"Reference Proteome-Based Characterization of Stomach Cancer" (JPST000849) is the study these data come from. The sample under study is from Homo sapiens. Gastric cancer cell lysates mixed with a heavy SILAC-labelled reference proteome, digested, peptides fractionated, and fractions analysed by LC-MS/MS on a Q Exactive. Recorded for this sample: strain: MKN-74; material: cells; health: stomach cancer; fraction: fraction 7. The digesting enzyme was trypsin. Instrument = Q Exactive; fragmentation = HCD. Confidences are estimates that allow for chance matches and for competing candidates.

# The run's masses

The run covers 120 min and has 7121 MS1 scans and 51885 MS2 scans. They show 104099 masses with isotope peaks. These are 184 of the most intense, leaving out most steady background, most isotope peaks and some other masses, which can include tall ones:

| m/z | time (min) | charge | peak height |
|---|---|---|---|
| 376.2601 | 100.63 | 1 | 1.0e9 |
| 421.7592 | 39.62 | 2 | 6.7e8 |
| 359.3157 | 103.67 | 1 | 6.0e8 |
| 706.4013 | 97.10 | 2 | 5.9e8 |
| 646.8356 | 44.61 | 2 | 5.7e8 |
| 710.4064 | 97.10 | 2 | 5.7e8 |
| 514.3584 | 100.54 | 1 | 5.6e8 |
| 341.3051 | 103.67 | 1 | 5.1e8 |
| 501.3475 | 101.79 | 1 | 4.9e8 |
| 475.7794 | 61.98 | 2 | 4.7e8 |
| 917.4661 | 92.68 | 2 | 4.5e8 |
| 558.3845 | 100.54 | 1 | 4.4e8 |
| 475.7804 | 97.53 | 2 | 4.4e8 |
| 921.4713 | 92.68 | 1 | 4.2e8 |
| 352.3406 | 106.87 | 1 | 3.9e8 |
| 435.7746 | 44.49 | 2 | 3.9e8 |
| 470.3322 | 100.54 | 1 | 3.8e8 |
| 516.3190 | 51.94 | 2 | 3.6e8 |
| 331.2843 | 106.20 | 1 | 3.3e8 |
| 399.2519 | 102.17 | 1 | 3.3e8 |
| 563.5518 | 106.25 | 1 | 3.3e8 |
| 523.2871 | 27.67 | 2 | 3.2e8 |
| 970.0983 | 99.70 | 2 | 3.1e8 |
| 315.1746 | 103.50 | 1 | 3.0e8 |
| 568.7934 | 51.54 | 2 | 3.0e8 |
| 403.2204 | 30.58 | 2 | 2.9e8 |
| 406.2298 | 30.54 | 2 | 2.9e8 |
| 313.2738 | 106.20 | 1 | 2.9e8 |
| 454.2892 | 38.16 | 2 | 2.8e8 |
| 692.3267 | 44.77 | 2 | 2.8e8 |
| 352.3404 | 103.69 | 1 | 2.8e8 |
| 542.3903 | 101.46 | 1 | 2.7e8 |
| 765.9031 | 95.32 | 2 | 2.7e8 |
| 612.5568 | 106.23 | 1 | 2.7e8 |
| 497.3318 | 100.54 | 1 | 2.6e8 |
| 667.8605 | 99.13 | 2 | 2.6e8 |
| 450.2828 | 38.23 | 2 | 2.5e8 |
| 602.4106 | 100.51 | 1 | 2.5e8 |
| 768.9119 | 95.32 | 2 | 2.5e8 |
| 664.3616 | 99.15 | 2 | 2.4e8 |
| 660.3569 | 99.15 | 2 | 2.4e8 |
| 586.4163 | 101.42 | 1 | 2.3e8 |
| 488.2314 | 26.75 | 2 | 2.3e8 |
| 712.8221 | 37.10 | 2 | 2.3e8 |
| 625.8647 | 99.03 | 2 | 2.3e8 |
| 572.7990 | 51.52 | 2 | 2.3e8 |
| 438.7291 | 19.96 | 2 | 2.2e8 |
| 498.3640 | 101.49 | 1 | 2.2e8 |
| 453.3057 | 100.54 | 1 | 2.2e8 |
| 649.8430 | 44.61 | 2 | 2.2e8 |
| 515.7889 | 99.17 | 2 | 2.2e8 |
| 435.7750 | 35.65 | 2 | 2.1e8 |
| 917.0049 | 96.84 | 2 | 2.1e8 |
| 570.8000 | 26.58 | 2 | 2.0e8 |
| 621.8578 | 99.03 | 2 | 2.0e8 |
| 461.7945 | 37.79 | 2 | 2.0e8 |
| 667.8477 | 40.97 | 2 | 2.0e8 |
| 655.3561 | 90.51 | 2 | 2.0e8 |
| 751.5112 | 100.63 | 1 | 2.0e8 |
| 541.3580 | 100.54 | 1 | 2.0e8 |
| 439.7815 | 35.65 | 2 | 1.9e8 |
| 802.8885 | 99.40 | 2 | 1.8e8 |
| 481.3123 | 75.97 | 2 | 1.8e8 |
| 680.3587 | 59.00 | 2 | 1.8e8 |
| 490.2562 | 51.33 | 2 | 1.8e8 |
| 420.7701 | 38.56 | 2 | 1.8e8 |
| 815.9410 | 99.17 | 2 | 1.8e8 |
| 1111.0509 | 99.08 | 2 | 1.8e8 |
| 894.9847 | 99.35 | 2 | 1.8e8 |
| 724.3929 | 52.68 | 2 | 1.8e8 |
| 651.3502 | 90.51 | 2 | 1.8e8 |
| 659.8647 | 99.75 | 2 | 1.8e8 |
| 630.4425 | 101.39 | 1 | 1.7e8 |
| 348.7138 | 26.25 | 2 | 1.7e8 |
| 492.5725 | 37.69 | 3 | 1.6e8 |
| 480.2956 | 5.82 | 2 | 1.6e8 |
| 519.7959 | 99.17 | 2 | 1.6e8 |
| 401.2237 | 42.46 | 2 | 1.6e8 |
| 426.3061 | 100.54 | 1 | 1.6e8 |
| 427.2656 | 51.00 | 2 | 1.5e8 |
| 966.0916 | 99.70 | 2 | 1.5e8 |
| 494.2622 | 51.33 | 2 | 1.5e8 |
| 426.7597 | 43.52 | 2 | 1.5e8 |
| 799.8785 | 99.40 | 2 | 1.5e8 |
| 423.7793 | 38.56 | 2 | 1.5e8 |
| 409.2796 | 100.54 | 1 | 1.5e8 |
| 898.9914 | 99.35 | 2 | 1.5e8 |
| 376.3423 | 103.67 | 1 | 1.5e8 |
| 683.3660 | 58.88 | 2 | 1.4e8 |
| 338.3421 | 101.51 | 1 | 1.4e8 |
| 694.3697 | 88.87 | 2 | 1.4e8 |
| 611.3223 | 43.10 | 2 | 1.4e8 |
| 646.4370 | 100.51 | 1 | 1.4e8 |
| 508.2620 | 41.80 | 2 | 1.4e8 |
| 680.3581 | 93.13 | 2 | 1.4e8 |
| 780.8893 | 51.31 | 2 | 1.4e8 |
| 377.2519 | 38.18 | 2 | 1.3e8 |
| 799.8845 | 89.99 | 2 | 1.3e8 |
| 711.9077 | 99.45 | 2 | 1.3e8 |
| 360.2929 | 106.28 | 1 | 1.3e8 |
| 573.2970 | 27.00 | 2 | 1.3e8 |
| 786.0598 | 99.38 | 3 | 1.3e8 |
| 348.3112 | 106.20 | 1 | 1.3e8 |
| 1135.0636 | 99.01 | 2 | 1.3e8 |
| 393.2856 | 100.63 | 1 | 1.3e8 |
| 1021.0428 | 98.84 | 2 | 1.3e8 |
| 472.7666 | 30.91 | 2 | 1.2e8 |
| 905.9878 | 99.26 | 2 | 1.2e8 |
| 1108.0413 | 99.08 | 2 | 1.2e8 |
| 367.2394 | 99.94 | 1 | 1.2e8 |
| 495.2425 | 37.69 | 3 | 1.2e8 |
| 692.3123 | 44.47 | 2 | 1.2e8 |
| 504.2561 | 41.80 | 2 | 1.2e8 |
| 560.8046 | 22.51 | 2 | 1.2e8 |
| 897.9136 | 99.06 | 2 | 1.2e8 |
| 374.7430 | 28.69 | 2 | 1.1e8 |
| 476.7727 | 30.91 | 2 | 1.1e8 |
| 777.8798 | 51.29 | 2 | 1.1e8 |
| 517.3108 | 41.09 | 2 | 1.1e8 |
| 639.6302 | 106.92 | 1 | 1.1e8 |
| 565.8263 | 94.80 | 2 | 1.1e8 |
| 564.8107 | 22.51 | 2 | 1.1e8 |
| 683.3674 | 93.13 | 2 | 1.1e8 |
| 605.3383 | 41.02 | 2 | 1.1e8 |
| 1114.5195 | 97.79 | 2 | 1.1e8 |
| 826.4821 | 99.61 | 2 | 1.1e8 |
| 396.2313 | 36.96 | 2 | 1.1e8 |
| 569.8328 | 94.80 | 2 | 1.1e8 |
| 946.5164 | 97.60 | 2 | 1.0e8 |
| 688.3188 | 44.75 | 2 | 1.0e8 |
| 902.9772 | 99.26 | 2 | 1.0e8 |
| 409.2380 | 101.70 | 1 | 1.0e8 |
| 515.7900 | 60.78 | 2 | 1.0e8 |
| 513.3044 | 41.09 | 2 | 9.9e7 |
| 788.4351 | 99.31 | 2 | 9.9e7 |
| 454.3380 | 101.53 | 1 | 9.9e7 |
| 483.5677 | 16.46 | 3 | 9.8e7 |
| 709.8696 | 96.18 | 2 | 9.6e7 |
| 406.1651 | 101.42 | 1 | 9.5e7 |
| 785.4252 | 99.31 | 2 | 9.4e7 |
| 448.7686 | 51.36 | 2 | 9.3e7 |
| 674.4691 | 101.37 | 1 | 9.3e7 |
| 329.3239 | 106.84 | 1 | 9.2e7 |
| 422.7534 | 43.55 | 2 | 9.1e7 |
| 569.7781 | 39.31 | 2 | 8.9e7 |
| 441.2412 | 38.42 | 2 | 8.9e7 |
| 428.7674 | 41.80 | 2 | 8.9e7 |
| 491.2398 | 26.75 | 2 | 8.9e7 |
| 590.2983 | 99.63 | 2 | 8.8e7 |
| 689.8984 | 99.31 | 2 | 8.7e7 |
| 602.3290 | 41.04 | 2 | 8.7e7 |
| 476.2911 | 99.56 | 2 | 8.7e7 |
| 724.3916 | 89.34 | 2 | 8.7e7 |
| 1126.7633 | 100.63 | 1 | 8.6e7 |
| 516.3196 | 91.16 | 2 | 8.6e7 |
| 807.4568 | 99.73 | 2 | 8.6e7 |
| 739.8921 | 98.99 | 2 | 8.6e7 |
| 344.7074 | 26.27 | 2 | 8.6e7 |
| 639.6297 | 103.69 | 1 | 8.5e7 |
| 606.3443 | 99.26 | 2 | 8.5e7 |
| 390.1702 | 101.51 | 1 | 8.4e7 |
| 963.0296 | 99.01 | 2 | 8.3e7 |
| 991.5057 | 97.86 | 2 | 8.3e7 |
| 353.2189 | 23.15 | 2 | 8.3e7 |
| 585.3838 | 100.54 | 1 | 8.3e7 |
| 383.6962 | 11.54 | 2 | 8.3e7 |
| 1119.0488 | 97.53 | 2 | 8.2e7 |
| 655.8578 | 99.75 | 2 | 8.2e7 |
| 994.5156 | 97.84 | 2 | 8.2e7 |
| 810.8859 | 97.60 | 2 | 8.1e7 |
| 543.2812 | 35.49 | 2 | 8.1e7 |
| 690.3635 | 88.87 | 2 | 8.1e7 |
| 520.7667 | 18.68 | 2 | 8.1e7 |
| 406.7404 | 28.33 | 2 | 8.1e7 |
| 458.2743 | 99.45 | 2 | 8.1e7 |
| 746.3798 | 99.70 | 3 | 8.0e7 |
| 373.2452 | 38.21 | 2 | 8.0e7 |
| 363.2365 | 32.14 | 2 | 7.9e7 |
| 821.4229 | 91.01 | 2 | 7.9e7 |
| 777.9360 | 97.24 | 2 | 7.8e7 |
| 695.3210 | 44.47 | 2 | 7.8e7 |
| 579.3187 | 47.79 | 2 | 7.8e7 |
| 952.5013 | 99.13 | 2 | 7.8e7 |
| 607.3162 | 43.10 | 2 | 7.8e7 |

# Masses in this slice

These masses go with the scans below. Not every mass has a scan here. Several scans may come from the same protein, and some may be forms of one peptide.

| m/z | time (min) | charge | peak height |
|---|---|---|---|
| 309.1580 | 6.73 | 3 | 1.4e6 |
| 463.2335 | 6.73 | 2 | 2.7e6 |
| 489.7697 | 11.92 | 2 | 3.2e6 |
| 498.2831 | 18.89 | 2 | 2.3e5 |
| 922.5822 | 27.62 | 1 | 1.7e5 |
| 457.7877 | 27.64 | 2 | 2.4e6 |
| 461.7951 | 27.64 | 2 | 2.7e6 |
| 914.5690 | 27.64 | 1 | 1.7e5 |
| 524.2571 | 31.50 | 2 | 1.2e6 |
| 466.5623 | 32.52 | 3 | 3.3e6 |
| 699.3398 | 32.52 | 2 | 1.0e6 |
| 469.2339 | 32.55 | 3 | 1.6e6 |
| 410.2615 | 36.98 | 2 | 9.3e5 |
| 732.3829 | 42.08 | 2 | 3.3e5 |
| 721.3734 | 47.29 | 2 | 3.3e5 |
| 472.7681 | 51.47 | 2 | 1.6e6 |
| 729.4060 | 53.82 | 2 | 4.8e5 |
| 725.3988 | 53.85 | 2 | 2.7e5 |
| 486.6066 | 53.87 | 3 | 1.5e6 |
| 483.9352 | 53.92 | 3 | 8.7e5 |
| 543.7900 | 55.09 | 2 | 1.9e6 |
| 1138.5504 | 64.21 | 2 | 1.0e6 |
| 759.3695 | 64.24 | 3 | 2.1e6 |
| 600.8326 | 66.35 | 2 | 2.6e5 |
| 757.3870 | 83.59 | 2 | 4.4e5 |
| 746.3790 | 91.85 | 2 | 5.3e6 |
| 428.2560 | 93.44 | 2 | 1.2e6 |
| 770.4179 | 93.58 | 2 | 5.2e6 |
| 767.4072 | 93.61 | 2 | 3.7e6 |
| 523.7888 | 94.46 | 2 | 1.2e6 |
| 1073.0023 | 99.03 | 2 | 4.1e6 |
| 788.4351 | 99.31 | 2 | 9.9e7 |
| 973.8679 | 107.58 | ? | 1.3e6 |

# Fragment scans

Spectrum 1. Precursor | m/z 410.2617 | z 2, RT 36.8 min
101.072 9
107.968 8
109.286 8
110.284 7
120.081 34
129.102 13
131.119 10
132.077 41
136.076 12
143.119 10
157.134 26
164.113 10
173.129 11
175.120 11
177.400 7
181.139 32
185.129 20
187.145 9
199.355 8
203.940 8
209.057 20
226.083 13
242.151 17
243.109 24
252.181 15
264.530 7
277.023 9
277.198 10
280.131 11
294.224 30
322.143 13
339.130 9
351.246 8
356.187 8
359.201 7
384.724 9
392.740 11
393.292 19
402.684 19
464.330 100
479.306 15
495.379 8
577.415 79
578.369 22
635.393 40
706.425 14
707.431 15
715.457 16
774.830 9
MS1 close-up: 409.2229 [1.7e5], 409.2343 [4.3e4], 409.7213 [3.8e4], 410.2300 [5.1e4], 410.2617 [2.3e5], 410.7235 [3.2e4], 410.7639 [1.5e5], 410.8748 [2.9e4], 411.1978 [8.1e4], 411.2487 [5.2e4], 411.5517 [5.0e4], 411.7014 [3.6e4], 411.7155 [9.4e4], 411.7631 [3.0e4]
Ion assignments: y1 +R[Label:13C(6)] 181.14; y2 +L 294.22; y3 +V 393.29; y4 +A 464.33; y5 +L 577.42; b2 +NQ 243.11; y1-NH3 164.11; y2-NH3 277.20; b2-NH3 226.08; immonium Q 101.07
Top hit: NQLAVLR[Label:13C(6)] [confident]
Protein: Charged multivesicular body protein 3 (CHMP3, Q9Y3E7)

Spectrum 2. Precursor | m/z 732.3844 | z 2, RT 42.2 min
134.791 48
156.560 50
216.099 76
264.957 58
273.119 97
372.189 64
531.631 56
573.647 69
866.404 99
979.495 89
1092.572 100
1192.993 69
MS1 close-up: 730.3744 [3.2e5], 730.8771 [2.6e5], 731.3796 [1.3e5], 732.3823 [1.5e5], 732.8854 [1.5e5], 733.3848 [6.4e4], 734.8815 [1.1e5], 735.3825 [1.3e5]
Ion assignments: y8 866.40; y9 +L 979.50; y10 +I 1092.57; b2 +NT 216.10; b3 +G 273.12; b4 +V 372.19
Top hit: NTGVILANDANAER[Label:13C(6)] [fairly confident]
Protein: 28S rRNA (cytosine(4447)-C(5))-methyltransferase (NOP2, P46087)

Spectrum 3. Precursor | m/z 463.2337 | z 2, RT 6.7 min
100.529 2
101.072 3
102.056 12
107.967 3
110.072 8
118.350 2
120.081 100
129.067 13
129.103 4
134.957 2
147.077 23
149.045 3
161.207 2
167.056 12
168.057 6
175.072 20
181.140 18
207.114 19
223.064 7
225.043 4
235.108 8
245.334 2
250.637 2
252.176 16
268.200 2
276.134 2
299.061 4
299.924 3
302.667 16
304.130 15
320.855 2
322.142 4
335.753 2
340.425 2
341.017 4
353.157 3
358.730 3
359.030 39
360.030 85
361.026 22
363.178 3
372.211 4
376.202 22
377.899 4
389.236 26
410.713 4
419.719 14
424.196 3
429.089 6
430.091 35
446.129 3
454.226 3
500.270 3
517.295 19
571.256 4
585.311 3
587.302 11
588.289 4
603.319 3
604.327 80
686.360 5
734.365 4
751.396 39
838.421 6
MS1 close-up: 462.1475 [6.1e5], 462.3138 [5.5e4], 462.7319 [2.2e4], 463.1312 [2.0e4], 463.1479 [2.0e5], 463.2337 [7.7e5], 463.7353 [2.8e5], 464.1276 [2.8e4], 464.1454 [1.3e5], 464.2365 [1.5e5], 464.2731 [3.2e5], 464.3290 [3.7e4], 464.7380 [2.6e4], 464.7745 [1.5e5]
Ion assignments: y1 +R[Label:13C(6)] 181.14; y2 +A 252.18; y3 +H 389.24; y4 +Q 517.30; y5 +S 604.33; y5^2 302.67; y6 +F 751.40; y6^2 376.20; y7 +S 838.42; y7^2 419.72; b2 +SS 175.07; b3 +F 322.14; y3-NH3 372.21; y4-NH3 500.27; y4-NH3^2 250.64; y5-NH3 587.30; y6-NH3 734.37; y7-H2O^2 410.71; b3-H2O 304.13; a2 147.08; precursor-H2O^2 454.23; internal SF-CO 207.11; internal SF 235.11; internal SQH 353.16; internal SQHA 424.20; immonium Q 101.07; immonium H 110.07; immonium F 120.08
Top hit: SSFSQHAR[Label:13C(6)] [confident]
Protein: Prelamin-A/C (LMNA, P02545)

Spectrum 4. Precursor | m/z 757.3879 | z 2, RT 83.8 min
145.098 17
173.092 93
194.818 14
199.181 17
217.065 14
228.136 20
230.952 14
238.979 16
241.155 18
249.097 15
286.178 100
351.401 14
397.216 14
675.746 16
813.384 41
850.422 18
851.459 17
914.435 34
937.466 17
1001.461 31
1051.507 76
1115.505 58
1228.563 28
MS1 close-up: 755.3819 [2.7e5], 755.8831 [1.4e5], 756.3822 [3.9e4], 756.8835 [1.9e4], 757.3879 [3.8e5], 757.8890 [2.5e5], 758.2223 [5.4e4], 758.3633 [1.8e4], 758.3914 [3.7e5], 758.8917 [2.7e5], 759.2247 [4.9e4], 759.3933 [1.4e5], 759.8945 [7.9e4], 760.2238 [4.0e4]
Ion assignments: y7 813.38; y8 +T 914.44; y9 +S 1001.46; y10 +N 1115.51; b2 +TA 173.09; b3 +L 286.18; y9-CH4SO 937.47; y10-CH4SO 1051.51; a2 145.10; internal IN 228.14
Top hit: TALINSTGEEVAM[Oxidation]R[Label:13C(6)] [fairly confident]
Protein: Prelamin-A/C (LMNA, P02545)

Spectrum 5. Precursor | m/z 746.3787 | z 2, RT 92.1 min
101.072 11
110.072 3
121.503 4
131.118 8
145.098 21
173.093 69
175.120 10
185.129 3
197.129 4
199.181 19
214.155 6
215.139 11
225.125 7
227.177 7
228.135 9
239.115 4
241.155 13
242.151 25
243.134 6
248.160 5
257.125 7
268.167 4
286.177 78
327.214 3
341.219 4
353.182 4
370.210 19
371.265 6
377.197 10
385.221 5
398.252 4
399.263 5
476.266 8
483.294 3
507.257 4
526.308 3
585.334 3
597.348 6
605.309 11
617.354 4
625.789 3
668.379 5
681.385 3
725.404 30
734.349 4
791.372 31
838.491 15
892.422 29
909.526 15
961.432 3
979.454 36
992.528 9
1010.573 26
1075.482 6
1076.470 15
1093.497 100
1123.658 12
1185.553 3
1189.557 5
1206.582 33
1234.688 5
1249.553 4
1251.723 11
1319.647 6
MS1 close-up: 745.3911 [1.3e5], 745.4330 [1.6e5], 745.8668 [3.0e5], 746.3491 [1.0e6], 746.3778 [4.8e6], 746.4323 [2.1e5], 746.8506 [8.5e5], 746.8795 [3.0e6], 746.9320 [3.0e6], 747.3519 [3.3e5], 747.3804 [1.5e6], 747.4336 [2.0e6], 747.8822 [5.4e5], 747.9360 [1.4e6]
Relative to scan 4, this peptide measures about 22.02 Da lighter. The peaks in common include scan 4's b2 and b3. Moved by the same mass: scan 4's y7 to 791.37, y8 to 892.42, y9 to 979.45, y10 to 1093.50.
Ion assignments: y1 +R 175.12; y3 +AM 377.20; y4 +V 476.27; y5 +E 605.31; y6 +E 734.35; y7 +G 791.37; y8 +T 892.42; y9 +S 979.45; y10 +N 1093.50; y11 +I 1206.58; b2 +TA 173.09; b3 +L 286.18; b4 +I 399.26; y10-H2O 1075.48; y10-NH3 1076.47; y11-NH3 1189.56; b3-H2O 268.17; a2 145.10; a4 371.27; internal AL 185.13; internal LI-CO 199.18; internal LI 227.18; internal IN 228.14; internal LIN 341.22
Top hit: TALINSTGEEVAMR [confident]
Protein: Prelamin-A/C (LMNA, P02545)

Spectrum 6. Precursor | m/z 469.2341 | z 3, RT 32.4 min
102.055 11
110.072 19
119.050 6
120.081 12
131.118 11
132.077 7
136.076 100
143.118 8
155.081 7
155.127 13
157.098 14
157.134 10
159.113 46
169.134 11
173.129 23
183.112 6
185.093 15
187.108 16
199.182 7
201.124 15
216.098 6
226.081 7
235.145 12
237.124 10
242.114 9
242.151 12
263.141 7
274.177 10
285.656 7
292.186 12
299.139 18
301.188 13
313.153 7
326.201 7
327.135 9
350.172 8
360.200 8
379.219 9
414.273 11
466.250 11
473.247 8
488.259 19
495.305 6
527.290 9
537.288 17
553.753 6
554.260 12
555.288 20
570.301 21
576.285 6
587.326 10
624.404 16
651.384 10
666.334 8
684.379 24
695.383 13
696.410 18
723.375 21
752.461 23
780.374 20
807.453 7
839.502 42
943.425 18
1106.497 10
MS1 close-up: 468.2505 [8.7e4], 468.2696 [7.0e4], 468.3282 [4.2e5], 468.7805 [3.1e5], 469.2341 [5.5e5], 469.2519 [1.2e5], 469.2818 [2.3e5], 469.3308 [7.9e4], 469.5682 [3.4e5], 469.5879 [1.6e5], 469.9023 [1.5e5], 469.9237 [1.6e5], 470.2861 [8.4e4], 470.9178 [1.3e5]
Ion assignments: y1 +K[Label:13C(6)15N(2)] 155.13; y2 +H 292.19; y3 +S 379.22; y4 +S 466.25; y5 +A 537.29; y6 +E 666.33; y7 +N 780.37; y9 +YY 1106.50; y9^2 553.75; b2 +IS 201.12; y2-H2O 274.18; b2-H2O 183.11; a2 173.13; internal SVY 350.17; immonium E 102.06; immonium H 110.07; immonium Y 136.08
Top hit: ISVYYNEASSHK[Label:13C(6)15N(2)] [confident]
Protein: Tubulin beta-3 chain (TUBB3, Q13509)

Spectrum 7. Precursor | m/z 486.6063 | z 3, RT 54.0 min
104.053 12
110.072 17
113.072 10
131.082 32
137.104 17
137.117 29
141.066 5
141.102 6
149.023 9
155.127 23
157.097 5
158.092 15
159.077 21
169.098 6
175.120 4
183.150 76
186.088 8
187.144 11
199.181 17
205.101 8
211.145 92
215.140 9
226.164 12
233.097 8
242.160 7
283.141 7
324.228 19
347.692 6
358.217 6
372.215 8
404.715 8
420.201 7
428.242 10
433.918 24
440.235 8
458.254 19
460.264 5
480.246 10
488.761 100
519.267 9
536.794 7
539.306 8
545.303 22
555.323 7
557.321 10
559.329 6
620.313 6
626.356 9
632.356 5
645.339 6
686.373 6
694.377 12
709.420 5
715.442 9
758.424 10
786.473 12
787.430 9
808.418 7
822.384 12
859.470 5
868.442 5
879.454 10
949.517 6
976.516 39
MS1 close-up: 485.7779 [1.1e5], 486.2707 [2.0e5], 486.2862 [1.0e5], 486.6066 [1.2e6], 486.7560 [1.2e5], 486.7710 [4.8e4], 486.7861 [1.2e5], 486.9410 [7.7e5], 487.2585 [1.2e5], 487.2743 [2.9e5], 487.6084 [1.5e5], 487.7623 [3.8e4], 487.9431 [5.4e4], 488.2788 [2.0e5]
Ion assignments: y1 +K[Label:13C(6)15N(2)] 155.13; y2 +A 226.16; y4 +TM 458.25; y5 +V 557.32; y6 +H 694.38; y6^2 347.69; y7 +N 808.42; y7^2 404.72; y8 +A 879.45; y8^2 440.24; y9 +P 976.52; y9^2 488.76; y10^2 +L 545.30; y12^3 +PL 433.92; b2 +AS 159.08; y1-H2O 137.12; y5-H2O 539.31; y9-NH3^2 480.25; y10-NH3^2 536.79; b2-H2O 141.07; a2 131.08; internal PA-CO 141.10; internal AN-CO 158.09; internal PA 169.10; internal PL-CO 183.15; internal AN 186.09; internal TM-CO 205.10; internal PL 211.15; internal TM 233.10; internal PAN 283.14; internal PLL 324.23; internal PANH 420.20; internal PANHV 519.27; internal PANHVT 620.31; immonium M 104.05; immonium H 110.07
Top hit: ASPLLPANHVTMAK[Label:13C(6)15N(2)] [confident]
Protein: Isoleucine--tRNA ligase, mitochondrial (IARS2, Q9NSE4)

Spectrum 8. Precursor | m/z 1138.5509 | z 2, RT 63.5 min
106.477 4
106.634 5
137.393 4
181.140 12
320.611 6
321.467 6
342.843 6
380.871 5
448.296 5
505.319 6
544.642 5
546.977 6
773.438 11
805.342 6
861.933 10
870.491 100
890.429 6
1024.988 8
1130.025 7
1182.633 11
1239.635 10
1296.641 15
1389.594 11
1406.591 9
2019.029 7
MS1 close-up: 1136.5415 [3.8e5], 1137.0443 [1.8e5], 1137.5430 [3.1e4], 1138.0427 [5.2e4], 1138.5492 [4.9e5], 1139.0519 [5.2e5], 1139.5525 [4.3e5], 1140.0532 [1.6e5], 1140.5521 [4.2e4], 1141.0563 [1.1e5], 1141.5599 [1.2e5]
Ion assignments: y1 +R[Label:13C(6)] 181.14; y4 +PGI 448.30; y5 +G 505.32; y9 773.44; y10 +P 870.49; y13 +PSQ 1182.63; y14 +G 1239.64; y21^2 861.93; y22^2 +G 890.43; b20 1406.59; b20-NH3 1389.59; precursor-NH3^2 1130.03
Top hit: GGGGPGGGGPGGGSAGGPSQPPGGGGPGIR[Label:13C(6)] [fairly confident]
Protein: Far upstream element-binding protein 2 (KHSRP, Q92945)

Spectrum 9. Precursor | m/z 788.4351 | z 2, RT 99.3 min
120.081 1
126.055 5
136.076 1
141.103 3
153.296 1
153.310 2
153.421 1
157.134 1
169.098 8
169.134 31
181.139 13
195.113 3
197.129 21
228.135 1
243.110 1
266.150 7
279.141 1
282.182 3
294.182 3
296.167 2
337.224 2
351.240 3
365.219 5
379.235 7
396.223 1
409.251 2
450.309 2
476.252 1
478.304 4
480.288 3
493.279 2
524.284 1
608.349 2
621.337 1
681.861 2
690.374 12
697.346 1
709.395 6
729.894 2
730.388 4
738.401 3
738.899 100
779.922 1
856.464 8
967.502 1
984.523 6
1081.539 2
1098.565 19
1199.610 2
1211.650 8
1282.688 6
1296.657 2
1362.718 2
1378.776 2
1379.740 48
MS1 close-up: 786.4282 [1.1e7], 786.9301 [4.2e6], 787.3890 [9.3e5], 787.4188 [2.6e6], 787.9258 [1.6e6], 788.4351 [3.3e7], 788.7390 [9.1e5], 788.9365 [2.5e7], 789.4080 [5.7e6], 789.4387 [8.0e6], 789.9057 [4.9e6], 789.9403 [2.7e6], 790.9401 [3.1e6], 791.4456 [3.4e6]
Ion assignments: y1 +R[Label:13C(6)] 181.14; y2 +D 296.17; y3 +L 409.25; y4 +A 480.29; y5 +Q 608.35; y6 +T 709.40; y7 +F 856.46; y8 +Q 984.52; y9 +N 1098.57; y10 +I 1211.65; y11 +A 1282.69; y12 +P 1379.74; y12^2 690.37; y13^2 +P 738.90; b2 +VP 197.13; b3 +P 294.18; b4 +A 365.22; b5 +I 478.30; y2-NH3 279.14; y8-NH3 967.50; y9-NH3 1081.54; y12-NH3 1362.72; y12-NH3^2 681.86; y13-H2O^2 729.89; y13-NH3^2 730.39; a2 169.13; a4 337.22; a5 450.31; precursor-NH3^2 779.92; internal PA-CO 141.10; internal PA 169.10; internal PP 195.11; internal IN 228.14; internal NQ 243.11; internal PPA 266.15; internal PAI 282.18; internal PPAI 379.24; internal PAIN 396.22; internal PPAIN 493.28; internal PAINQ 524.28; internal PPAINQ 621.34; immonium F 120.08
Top hit: VPPAINQFTQALDR[Label:13C(6)] [confident]
Protein: Large ribosomal subunit protein eL8 (RPL7A, P62424)

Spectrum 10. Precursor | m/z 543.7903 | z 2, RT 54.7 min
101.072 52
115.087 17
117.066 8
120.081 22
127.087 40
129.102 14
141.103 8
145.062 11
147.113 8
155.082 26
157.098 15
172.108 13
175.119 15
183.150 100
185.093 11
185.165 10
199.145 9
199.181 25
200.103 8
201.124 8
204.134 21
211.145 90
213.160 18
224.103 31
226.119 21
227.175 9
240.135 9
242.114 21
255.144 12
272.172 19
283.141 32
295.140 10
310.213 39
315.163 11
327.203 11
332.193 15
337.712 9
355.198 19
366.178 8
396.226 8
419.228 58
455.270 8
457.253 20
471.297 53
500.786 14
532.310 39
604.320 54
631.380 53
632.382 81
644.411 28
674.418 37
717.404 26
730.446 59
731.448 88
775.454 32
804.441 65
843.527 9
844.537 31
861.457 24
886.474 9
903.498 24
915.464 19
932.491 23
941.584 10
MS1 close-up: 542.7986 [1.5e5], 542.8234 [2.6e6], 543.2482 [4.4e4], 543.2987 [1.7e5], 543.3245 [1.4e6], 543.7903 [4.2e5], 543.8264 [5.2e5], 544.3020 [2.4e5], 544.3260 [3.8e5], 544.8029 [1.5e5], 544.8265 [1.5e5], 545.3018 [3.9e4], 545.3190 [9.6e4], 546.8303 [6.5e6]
Ion assignments: y1 +R 175.12; y2 +P 272.17; y4 +NA 457.25; y5 +F 604.32; y6 +L 717.40; y7 +S 804.44; y8 +Q 932.49; b2 +GP 155.08; b3 +Q 283.14; y8-NH3 915.46; a2 127.09; a3 255.14; immonium Q 101.07; immonium F 120.08
Top hit: GPQSLFNAPR [confident]
Protein: 28S rRNA (cytosine(4447)-C(5))-methyltransferase (NOP2, P46087)

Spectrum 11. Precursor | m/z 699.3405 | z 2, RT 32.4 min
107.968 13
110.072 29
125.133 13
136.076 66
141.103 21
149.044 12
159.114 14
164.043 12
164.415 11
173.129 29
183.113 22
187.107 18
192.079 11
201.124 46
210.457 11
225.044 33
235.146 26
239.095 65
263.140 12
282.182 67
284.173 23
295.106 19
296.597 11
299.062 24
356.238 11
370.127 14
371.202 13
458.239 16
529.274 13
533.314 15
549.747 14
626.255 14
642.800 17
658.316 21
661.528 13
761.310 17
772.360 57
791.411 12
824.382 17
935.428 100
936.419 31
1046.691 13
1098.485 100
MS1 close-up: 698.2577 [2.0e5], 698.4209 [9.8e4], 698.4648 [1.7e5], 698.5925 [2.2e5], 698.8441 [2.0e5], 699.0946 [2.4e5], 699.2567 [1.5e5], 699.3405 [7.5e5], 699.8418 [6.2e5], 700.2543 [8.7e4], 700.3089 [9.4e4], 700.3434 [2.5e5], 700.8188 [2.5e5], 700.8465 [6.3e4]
Against scan 6, the neutral mass is about 8.01 Da lighter. Recurring here: scan 6's b2. Shifted by that mass: that scan's y2 to 284.17, y3 to 371.20, y4 to 458.24, y5 to 529.27, y6 to 658.32.
Ion assignments: y2 +HK 284.17; y3 +S 371.20; y4 +S 458.24; y5 +A 529.27; y6 +E 658.32; y7 +N 772.36; y8 +Y 935.43; y9 +Y 1098.49; y9^2 549.75; y11^2 +SV 642.80; b2 +IS 201.12; b2-H2O 183.11; b3-H2O 282.18; a2 173.13; internal SV-CO 159.11; internal SV 187.11; internal VY-CO 235.15; internal VY 263.14; immonium H 110.07; immonium Y 136.08
Top hit: ISVYYNEASSHK [confident]
Protein: Tubulin beta-3 chain (TUBB3, Q13509)

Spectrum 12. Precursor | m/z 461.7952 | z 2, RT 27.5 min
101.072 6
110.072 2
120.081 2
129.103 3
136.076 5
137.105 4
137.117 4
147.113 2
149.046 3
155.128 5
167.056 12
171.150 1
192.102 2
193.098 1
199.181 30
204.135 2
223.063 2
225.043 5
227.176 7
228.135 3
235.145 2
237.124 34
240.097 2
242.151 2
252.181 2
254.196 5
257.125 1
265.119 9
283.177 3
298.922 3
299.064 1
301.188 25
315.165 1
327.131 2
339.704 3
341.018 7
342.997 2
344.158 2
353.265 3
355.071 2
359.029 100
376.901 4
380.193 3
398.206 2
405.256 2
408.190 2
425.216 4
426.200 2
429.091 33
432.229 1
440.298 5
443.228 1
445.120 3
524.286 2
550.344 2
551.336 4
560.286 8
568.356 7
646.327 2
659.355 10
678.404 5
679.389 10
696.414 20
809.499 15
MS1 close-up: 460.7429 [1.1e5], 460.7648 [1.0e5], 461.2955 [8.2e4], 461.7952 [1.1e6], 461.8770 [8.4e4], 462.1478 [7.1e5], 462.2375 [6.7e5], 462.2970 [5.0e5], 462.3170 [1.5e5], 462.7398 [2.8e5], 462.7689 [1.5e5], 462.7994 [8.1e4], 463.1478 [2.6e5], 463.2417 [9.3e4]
Ion assignments: y1 +K[Label:13C(6)15N(2)] 155.13; y2 +V 254.20; y3 +V 353.27; y4 +S 440.30; y5 +Q 568.36; y6 +Q 696.41; y7 +L 809.50; y7^2 405.26; b2 +IL 227.18; y1-H2O 137.12; y5-H2O 550.34; y6-H2O 678.40; y6-NH3 679.39; y6-H2O^2 339.70; a2 199.18; internal QSV 315.17; internal QQS 344.16; internal QQSV 443.23; immonium Q 101.07
Top hit: ILQQSVVK[Label:13C(6)15N(2)] [confident]
Protein: Phosducin-like protein 3 (PDCL3, Q9H2J4)

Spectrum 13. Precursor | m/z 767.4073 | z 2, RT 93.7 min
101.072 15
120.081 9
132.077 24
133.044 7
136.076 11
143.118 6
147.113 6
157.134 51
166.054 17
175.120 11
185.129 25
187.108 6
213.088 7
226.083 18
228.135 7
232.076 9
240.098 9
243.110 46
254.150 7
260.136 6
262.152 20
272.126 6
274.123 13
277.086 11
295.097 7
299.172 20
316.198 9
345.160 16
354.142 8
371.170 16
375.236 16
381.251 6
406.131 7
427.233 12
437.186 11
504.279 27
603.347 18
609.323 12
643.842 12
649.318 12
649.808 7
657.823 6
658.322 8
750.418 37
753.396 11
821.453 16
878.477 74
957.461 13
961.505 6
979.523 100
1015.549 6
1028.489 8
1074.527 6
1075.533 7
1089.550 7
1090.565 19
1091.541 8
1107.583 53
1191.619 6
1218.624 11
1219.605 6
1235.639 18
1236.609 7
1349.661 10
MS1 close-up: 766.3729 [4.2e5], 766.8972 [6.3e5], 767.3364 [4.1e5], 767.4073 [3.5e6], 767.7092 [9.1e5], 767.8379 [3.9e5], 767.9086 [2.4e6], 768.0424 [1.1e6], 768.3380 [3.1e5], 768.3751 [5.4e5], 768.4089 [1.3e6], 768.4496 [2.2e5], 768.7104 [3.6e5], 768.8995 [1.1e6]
Ion assignments: y1 +R 175.12; y2 +S 262.15; y3 +I 375.24; y4 +E 504.28; y5 +V 603.35; y6 +F 750.42; y7 +A 821.45; y8 +G 878.48; y9 +T 979.52; y10 +Q 1107.58; y11 +Q 1235.64; b2 +AI 185.13; b3 +N 299.17; b4 +Q 427.23; y9-H2O 961.51; y10-NH3 1090.57; y11-NH3 1218.62; y11-H2O^2 609.32; a2 157.13; internal IN 228.14; internal NQ 243.11; internal NQQ 371.17; immonium Q 101.07; immonium F 120.08
Top hit: AINQQTGAFVEISR [confident]
Protein: Far upstream element-binding protein 2 (KHSRP, Q92945)

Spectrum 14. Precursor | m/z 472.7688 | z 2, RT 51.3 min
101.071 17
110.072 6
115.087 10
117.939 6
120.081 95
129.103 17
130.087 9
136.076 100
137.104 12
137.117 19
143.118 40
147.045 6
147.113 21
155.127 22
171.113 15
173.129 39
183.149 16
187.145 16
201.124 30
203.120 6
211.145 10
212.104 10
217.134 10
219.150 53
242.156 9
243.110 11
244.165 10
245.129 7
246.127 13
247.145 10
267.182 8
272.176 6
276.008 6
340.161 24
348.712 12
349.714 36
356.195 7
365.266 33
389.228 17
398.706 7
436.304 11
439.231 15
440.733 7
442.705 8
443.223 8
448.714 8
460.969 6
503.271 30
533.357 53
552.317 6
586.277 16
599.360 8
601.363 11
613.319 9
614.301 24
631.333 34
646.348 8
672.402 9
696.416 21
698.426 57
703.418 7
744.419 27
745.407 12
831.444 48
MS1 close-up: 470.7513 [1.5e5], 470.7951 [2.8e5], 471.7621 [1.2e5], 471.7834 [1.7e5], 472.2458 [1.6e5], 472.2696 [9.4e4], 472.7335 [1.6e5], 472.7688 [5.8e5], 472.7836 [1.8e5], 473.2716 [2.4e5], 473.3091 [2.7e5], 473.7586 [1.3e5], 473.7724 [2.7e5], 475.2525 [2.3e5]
Ion assignments: y1 +K[Label:13C(6)15N(2)] 155.13; y2 +S 242.16; y3 +F 389.23; y4 +N 503.27; y5 +Q 631.33; y6 +I 744.42; y7 +S 831.44; b2 +LS 201.12; y1-H2O 137.12; y5-H2O 613.32; y5-NH3 614.30; a2 173.13; internal IQN 356.20; internal SIQN 443.22; immonium Q 101.07; immonium F 120.08
Top hit: LSIQNFSK[Label:13C(6)15N(2)] [confident]
Protein: Retinoblastoma-associated protein (RB1, P06400)

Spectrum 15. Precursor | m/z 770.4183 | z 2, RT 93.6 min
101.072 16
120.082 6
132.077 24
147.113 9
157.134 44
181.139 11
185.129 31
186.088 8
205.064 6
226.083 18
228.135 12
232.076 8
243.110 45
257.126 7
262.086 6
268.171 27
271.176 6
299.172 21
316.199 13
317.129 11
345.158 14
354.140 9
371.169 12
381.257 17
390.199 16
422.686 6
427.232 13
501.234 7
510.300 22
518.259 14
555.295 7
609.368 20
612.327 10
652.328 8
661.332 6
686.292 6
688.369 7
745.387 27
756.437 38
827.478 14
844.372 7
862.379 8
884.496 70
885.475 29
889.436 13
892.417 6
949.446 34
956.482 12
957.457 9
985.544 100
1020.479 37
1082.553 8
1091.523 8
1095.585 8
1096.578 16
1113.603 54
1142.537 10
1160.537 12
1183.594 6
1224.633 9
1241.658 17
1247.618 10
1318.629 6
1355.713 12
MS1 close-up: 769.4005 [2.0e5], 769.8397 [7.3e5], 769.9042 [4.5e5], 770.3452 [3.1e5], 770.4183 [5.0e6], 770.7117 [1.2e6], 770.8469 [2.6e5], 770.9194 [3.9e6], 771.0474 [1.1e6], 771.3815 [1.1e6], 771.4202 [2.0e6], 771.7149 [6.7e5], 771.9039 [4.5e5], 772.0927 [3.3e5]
Relative to scan 13, the neutral mass is about 6.02 Da heavier. Shared peaks include that scan's b2, b3 and b4. Shifted by that mass: scan 13's y1 to 181.14, y2 to 268.17, y3 to 381.26, y4 to 510.30, y5 to 609.37.
Ion assignments: y1 +R[Label:13C(6)] 181.14; y2 +S 268.17; y3 +I 381.26; y4 +E 510.30; y5 +V 609.37; y6 +F 756.44; y7 +A 827.48; y8 +G 884.50; y9 +T 985.54; y10 +Q 1113.60; y11 +Q 1241.66; y12 +N 1355.71; b2 +AI 185.13; b3 +N 299.17; b4 +Q 427.23; b5 +Q 555.30; y10-H2O 1095.59; y10-NH3 1096.58; y11-NH3 1224.63; y11-H2O^2 612.33; a2 157.13; a3 271.18; internal IN 228.14; internal NQ 243.11; internal QQ 257.13; internal NQQ 371.17; immonium Q 101.07; immonium F 120.08
Top hit: AINQQTGAFVEISR[Label:13C(6)] [confident]
Protein: Far upstream element-binding protein 2 (KHSRP, Q92945)

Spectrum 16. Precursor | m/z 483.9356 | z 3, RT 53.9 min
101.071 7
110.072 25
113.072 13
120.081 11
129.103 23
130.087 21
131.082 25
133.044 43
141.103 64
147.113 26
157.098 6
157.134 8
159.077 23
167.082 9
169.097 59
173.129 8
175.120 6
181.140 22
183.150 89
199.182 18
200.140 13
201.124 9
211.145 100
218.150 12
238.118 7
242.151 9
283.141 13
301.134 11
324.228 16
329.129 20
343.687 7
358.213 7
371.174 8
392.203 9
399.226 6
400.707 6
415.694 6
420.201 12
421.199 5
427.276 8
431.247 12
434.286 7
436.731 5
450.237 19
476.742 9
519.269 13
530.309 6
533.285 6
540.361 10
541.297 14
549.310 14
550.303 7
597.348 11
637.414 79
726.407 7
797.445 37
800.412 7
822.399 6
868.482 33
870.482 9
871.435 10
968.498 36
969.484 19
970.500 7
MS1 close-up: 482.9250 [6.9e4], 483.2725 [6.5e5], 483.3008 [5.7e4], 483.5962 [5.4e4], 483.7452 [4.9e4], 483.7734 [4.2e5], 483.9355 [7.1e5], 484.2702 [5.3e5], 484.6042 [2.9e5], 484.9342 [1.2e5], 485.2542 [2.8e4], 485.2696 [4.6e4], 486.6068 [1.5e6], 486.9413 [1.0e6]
Against scan 7, this peptide measures about 8.01 Da lighter. Shared peaks include scan 7's b2. Moved by the same mass, divided by the ion's charge: scan 7's y1 to 147.11, y2 to 218.15, y4 to 450.24, y5 to 549.31, y6^2 to 343.69.
Ion assignments: y1 +K 147.11; y2 +A 218.15; y4 +TM 450.24; y5 +V 549.31; y6^2 +H 343.69; y7 +N 800.41; y7^2 400.71; y8 +A 871.44; y9 +P 968.50; y10^2 +L 541.30; y12^3 +PL 431.25; b2 +AS 159.08; y1-H2O 129.10; y1-NH3 130.09; y2-H2O 200.14; y2-NH3 201.12; b3-H2O 238.12; a2 131.08; internal PAN 283.14; internal PLL 324.23; internal PANH 420.20; internal PANHV 519.27; immonium H 110.07
Top hit: ASPLLPANHVTMAK [confident]
Protein: Isoleucine--tRNA ligase, mitochondrial (IARS2, Q9NSE4)

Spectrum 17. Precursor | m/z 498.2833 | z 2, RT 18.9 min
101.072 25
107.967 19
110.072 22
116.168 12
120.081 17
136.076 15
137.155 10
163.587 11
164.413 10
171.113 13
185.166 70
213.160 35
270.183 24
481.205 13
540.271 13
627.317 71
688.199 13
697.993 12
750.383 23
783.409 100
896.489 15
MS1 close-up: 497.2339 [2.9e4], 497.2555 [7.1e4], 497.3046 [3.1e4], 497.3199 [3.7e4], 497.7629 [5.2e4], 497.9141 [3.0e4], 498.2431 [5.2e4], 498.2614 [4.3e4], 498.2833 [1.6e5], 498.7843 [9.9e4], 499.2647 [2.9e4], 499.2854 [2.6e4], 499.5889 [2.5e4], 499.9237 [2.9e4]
Ion assignments: y6 627.32; y8 +GV 783.41; y9 +L 896.49; b2 +VL 213.16; b3 +G 270.18; a2 185.17; internal LG 171.11; immonium Q 101.07
Top hit: VLGVSGSQSR[Label:13C(6)] [fairly confident]
Protein: Cytosolic phospholipase A2 (PLA2G4A, P47712)

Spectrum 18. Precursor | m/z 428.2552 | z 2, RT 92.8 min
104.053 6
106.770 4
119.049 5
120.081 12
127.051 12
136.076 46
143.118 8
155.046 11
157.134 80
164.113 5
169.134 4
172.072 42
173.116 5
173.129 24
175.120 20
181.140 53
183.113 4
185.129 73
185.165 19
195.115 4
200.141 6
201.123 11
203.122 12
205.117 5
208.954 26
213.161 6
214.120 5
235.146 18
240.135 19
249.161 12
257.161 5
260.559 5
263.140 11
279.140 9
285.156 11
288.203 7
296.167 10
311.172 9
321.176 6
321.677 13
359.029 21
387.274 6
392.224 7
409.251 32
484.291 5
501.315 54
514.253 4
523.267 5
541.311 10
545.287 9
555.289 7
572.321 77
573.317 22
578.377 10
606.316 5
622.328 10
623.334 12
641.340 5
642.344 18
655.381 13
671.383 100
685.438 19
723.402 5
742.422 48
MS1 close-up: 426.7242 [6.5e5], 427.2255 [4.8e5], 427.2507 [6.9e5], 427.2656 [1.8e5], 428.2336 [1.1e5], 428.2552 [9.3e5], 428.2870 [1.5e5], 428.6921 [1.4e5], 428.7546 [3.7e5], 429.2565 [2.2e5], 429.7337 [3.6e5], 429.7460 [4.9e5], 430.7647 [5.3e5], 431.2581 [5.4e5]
Ion assignments: y1 +R[Label:13C(6)] 181.14; y2 +D 296.17; y3 +I 409.25; y4 +Y 572.32; y5 +V 671.38; y6 +A 742.42; b2 +LA 185.13; y1-NH3 164.11; y2-NH3 279.14; y3-NH3 392.22; y4-NH3 555.29; a2 157.13; internal VY-CO 235.15; internal VY 263.14; immonium Y 136.08
Top hit: LAVYIDR[Label:13C(6)] [confident]
Protein: Prelamin-A/C (LMNA, P02545)

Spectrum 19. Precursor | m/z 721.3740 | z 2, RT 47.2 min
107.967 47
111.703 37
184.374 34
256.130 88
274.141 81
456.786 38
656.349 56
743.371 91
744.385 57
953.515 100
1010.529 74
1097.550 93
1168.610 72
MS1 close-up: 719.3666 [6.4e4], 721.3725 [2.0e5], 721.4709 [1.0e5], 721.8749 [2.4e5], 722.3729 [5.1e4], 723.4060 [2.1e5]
Ion assignments: y5 656.35; y6 +S 743.37; y8 +PI 953.52; y9 +G 1010.53; y10 +S 1097.55; y11 +A 1168.61; b3 +SSV 274.14; b3-H2O 256.13
Top hit: SSVASGPISPTNYR[Label:13C(6)] [fairly confident]
Protein: 3'-5' exoribonuclease HELZ2 (HELZ2, Q9BYK8)

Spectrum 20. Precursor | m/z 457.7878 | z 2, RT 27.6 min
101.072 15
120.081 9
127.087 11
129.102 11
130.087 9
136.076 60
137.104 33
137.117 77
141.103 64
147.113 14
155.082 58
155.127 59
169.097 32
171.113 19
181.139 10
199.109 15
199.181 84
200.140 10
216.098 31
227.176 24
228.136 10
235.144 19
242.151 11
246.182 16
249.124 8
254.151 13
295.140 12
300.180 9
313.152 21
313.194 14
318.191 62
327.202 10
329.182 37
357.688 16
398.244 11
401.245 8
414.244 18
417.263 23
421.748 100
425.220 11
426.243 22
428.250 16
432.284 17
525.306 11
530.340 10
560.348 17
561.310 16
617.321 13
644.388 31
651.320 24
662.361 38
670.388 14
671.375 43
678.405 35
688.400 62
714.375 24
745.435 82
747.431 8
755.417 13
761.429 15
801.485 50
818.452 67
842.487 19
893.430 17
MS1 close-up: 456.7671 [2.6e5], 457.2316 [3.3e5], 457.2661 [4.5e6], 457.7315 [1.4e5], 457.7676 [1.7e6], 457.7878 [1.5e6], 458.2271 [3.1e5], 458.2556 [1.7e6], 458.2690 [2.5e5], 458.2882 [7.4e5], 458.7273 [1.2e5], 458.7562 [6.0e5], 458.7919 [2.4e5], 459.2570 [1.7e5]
Relative to scan 12, this peptide measures about 8.01 Da lighter. The peaks in common include that scan's b2. Moved by the same mass: scan 12's y1 to 147.11, y2 to 246.18, y4 to 432.28, y6 to 688.40, y7 to 801.49.
Ion assignments: y1 +K 147.11; y2 +V 246.18; y4 +SV 432.28; y6 +QQ 688.40; y7 +L 801.49; y7^2 401.25; b2 +IL 227.18; y1-H2O 129.10; y1-NH3 130.09; y6-H2O 670.39; y6-NH3 671.38; a2 199.18; immonium Q 101.07
Top hit: ILQQSVVK [confident]
Protein: Phosducin-like protein 3 (PDCL3, Q9H2J4)

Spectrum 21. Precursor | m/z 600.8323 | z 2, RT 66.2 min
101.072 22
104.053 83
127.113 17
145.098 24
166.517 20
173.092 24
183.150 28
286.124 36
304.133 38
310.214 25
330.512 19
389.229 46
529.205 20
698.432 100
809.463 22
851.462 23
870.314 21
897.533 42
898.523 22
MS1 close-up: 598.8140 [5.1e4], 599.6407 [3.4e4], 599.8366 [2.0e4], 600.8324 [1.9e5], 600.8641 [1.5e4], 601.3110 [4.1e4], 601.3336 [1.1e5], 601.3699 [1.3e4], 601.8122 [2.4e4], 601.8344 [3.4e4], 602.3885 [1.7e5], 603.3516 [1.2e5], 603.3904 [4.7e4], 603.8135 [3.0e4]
Ion assignments: y3 +FSK[Label:13C(6)15N(2)] 389.23; y6 +PLV 698.43; y8 +AQ 897.53; b2 +AT 173.09; b3 +M 304.13; y7-NH3 809.46; b3-H2O 286.12; a2 145.10; internal PLV 310.21; immonium Q 101.07; immonium M 104.05
Top hit: ATMAQPLVFSK[Label:13C(6)15N(2)] [leaning]
Protein: KN motif and ankyrin repeat domain-containing protein 1 (KANK1, Q14678), if the peptide is right

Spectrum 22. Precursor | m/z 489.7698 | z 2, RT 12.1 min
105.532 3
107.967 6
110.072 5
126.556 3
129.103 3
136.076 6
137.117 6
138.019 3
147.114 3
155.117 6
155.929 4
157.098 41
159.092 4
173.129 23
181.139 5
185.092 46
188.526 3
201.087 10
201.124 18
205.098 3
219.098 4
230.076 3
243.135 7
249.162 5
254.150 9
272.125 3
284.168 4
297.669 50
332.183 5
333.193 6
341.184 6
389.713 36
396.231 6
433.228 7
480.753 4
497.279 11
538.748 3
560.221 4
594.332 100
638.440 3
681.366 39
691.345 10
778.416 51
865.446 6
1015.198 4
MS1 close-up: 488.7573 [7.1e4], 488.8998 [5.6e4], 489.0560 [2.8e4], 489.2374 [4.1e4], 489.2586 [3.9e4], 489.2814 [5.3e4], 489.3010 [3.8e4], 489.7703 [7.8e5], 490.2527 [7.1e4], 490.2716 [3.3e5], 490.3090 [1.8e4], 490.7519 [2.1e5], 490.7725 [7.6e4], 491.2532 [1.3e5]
Ion assignments: y1 +R[Label:13C(6)] 181.14; y3 +SQ 396.23; y4 +T 497.28; y5 +P 594.33; y5^2 297.67; y6 +S 681.37; y6^2 341.18; y7 +P 778.42; y7^2 389.71; y8 +S 865.45; y8^2 433.23; b2 +LS 201.12; y6-H2O^2 332.18; a2 173.13; internal SP-CO 157.10; internal SP 185.09; internal SPS 272.13
Top hit: LSPSPTSQR[Label:13C(6)] [confident]
Protein: Prelamin-A/C (LMNA, P02545)

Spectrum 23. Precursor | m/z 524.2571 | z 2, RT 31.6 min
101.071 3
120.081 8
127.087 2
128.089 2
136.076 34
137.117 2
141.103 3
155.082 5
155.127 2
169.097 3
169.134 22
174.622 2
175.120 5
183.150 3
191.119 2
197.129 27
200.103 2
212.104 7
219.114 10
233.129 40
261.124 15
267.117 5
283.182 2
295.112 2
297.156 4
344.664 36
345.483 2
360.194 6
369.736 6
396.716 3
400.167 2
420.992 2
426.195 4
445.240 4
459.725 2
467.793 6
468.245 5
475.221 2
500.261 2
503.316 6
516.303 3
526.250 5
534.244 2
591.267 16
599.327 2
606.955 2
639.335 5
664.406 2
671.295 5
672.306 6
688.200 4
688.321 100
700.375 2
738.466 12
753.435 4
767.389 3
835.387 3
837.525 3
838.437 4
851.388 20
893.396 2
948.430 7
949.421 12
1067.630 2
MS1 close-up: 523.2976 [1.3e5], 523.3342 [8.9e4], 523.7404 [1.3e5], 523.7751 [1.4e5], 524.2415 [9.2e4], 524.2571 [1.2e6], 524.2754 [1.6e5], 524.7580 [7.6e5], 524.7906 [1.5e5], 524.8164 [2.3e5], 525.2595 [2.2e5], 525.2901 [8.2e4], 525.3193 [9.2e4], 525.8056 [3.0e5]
Ion assignments: y1 +R 175.12; y4 +MNN 534.24; y5 +G 591.27; y6 +P 688.32; y6^2 344.66; y7 +Y 851.39; y7^2 426.20; y8 +P 948.43; b2 +VP 197.13; b3 +Y 360.19; y6-NH3 671.30; a2 169.13; internal PG-CO 127.09; internal PG 155.08; internal PY-CO 233.13; internal PY 261.12; internal PGMN 400.17; immonium Y 136.08
Top hit: VPYPGMNNR [confident]
Protein: Tyrosine-protein kinase Fyn (FYN, P06241)

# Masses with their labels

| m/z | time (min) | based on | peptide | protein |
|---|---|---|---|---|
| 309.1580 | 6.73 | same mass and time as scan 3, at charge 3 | SSFSQHAR[Label:13C(6)] | LMNA |
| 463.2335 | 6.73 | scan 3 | SSFSQHAR[Label:13C(6)] | LMNA |
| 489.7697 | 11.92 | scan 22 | LSPSPTSQR[Label:13C(6)] | LMNA |
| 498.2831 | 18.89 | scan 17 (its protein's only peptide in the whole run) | VLGVSGSQSR[Label:13C(6)] | PLA2G4A (rests on one peptide) |
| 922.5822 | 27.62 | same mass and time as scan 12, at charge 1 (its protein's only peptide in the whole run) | ILQQSVVK[Label:13C(6)15N(2)] | PDCL3 (rests on one peptide) |
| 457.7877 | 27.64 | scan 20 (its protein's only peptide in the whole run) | ILQQSVVK | PDCL3 (rests on one peptide) |
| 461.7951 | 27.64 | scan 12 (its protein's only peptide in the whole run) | ILQQSVVK[Label:13C(6)15N(2)] | PDCL3 (rests on one peptide) |
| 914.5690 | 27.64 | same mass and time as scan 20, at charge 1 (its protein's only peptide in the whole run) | ILQQSVVK | PDCL3 (rests on one peptide) |
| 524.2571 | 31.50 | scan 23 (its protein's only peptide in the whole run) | VPYPGMNNR | FYN (rests on one peptide) |
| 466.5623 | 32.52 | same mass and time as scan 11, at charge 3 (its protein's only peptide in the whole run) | ISVYYNEASSHK | TUBB3 (rests on one peptide) |
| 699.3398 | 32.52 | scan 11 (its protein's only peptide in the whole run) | ISVYYNEASSHK | TUBB3 (rests on one peptide) |
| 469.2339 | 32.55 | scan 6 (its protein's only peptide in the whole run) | ISVYYNEASSHK[Label:13C(6)15N(2)] | TUBB3 (rests on one peptide) |
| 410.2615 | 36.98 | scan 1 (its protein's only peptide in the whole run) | NQLAVLR[Label:13C(6)] | CHMP3 (rests on one peptide) |
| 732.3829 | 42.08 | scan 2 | NTGVILANDANAER[Label:13C(6)] | NOP2 |
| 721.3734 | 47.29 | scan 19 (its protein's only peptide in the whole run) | SSVASGPISPTNYR[Label:13C(6)] | HELZ2 (rests on one peptide) |
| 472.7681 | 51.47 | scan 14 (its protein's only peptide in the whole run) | LSIQNFSK[Label:13C(6)15N(2)] | RB1 (rests on one peptide) |
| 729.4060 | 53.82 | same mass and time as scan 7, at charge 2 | ASPLLPANHVTMAK[Label:13C(6)15N(2)] | IARS2 |
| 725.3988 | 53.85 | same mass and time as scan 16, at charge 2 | ASPLLPANHVTMAK | IARS2 |
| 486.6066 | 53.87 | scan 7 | ASPLLPANHVTMAK[Label:13C(6)15N(2)] | IARS2 |
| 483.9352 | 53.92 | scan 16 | ASPLLPANHVTMAK | IARS2 |
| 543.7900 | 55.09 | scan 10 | GPQSLFNAPR | NOP2 |
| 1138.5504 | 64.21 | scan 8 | GGGGPGGGGPGGGSAGGPSQPPGGGGPGIR[Label:13C(6)] | KHSRP |
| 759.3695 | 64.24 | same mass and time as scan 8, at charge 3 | GGGGPGGGGPGGGSAGGPSQPPGGGGPGIR[Label:13C(6)] | KHSRP |
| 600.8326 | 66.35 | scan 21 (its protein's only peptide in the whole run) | ATMAQPLVFSK[Label:13C(6)15N(2)] (uncertain) | KANK1, if the peptide is right (rests on one peptide) |
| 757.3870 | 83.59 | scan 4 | TALINSTGEEVAM[Oxidation]R[Label:13C(6)] | LMNA |
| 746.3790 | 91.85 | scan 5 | TALINSTGEEVAMR | LMNA |
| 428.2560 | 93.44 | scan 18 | LAVYIDR[Label:13C(6)] | LMNA |
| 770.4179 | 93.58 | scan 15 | AINQQTGAFVEISR[Label:13C(6)] | KHSRP |
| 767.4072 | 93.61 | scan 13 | AINQQTGAFVEISR | KHSRP |
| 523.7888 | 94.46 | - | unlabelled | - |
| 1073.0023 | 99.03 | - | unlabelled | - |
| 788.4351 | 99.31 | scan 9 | VPPAINQFTQALDR[Label:13C(6)] | RPL7A |
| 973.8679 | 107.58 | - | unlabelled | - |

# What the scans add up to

- Scans 2 and 10: 2 peptides of 28S rRNA (cytosine(4447)-C(5))-methyltransferase (NOP2, P46087). These scans cover residues 93-102 and 408-421 of its 812 residues.
- Scans 3, 4, 5, 18 and 22: 4 peptides of Prelamin-A/C (LMNA, P02545). These scans cover residues 42-48, 389-397, 428-435 and 528-541 of its 664 residues.
- Scans 8, 13 and 15: 2 peptides of Far upstream element-binding protein 2 (KHSRP, Q92945). These scans cover residues 41-70 and 449-462 of its 711 residues.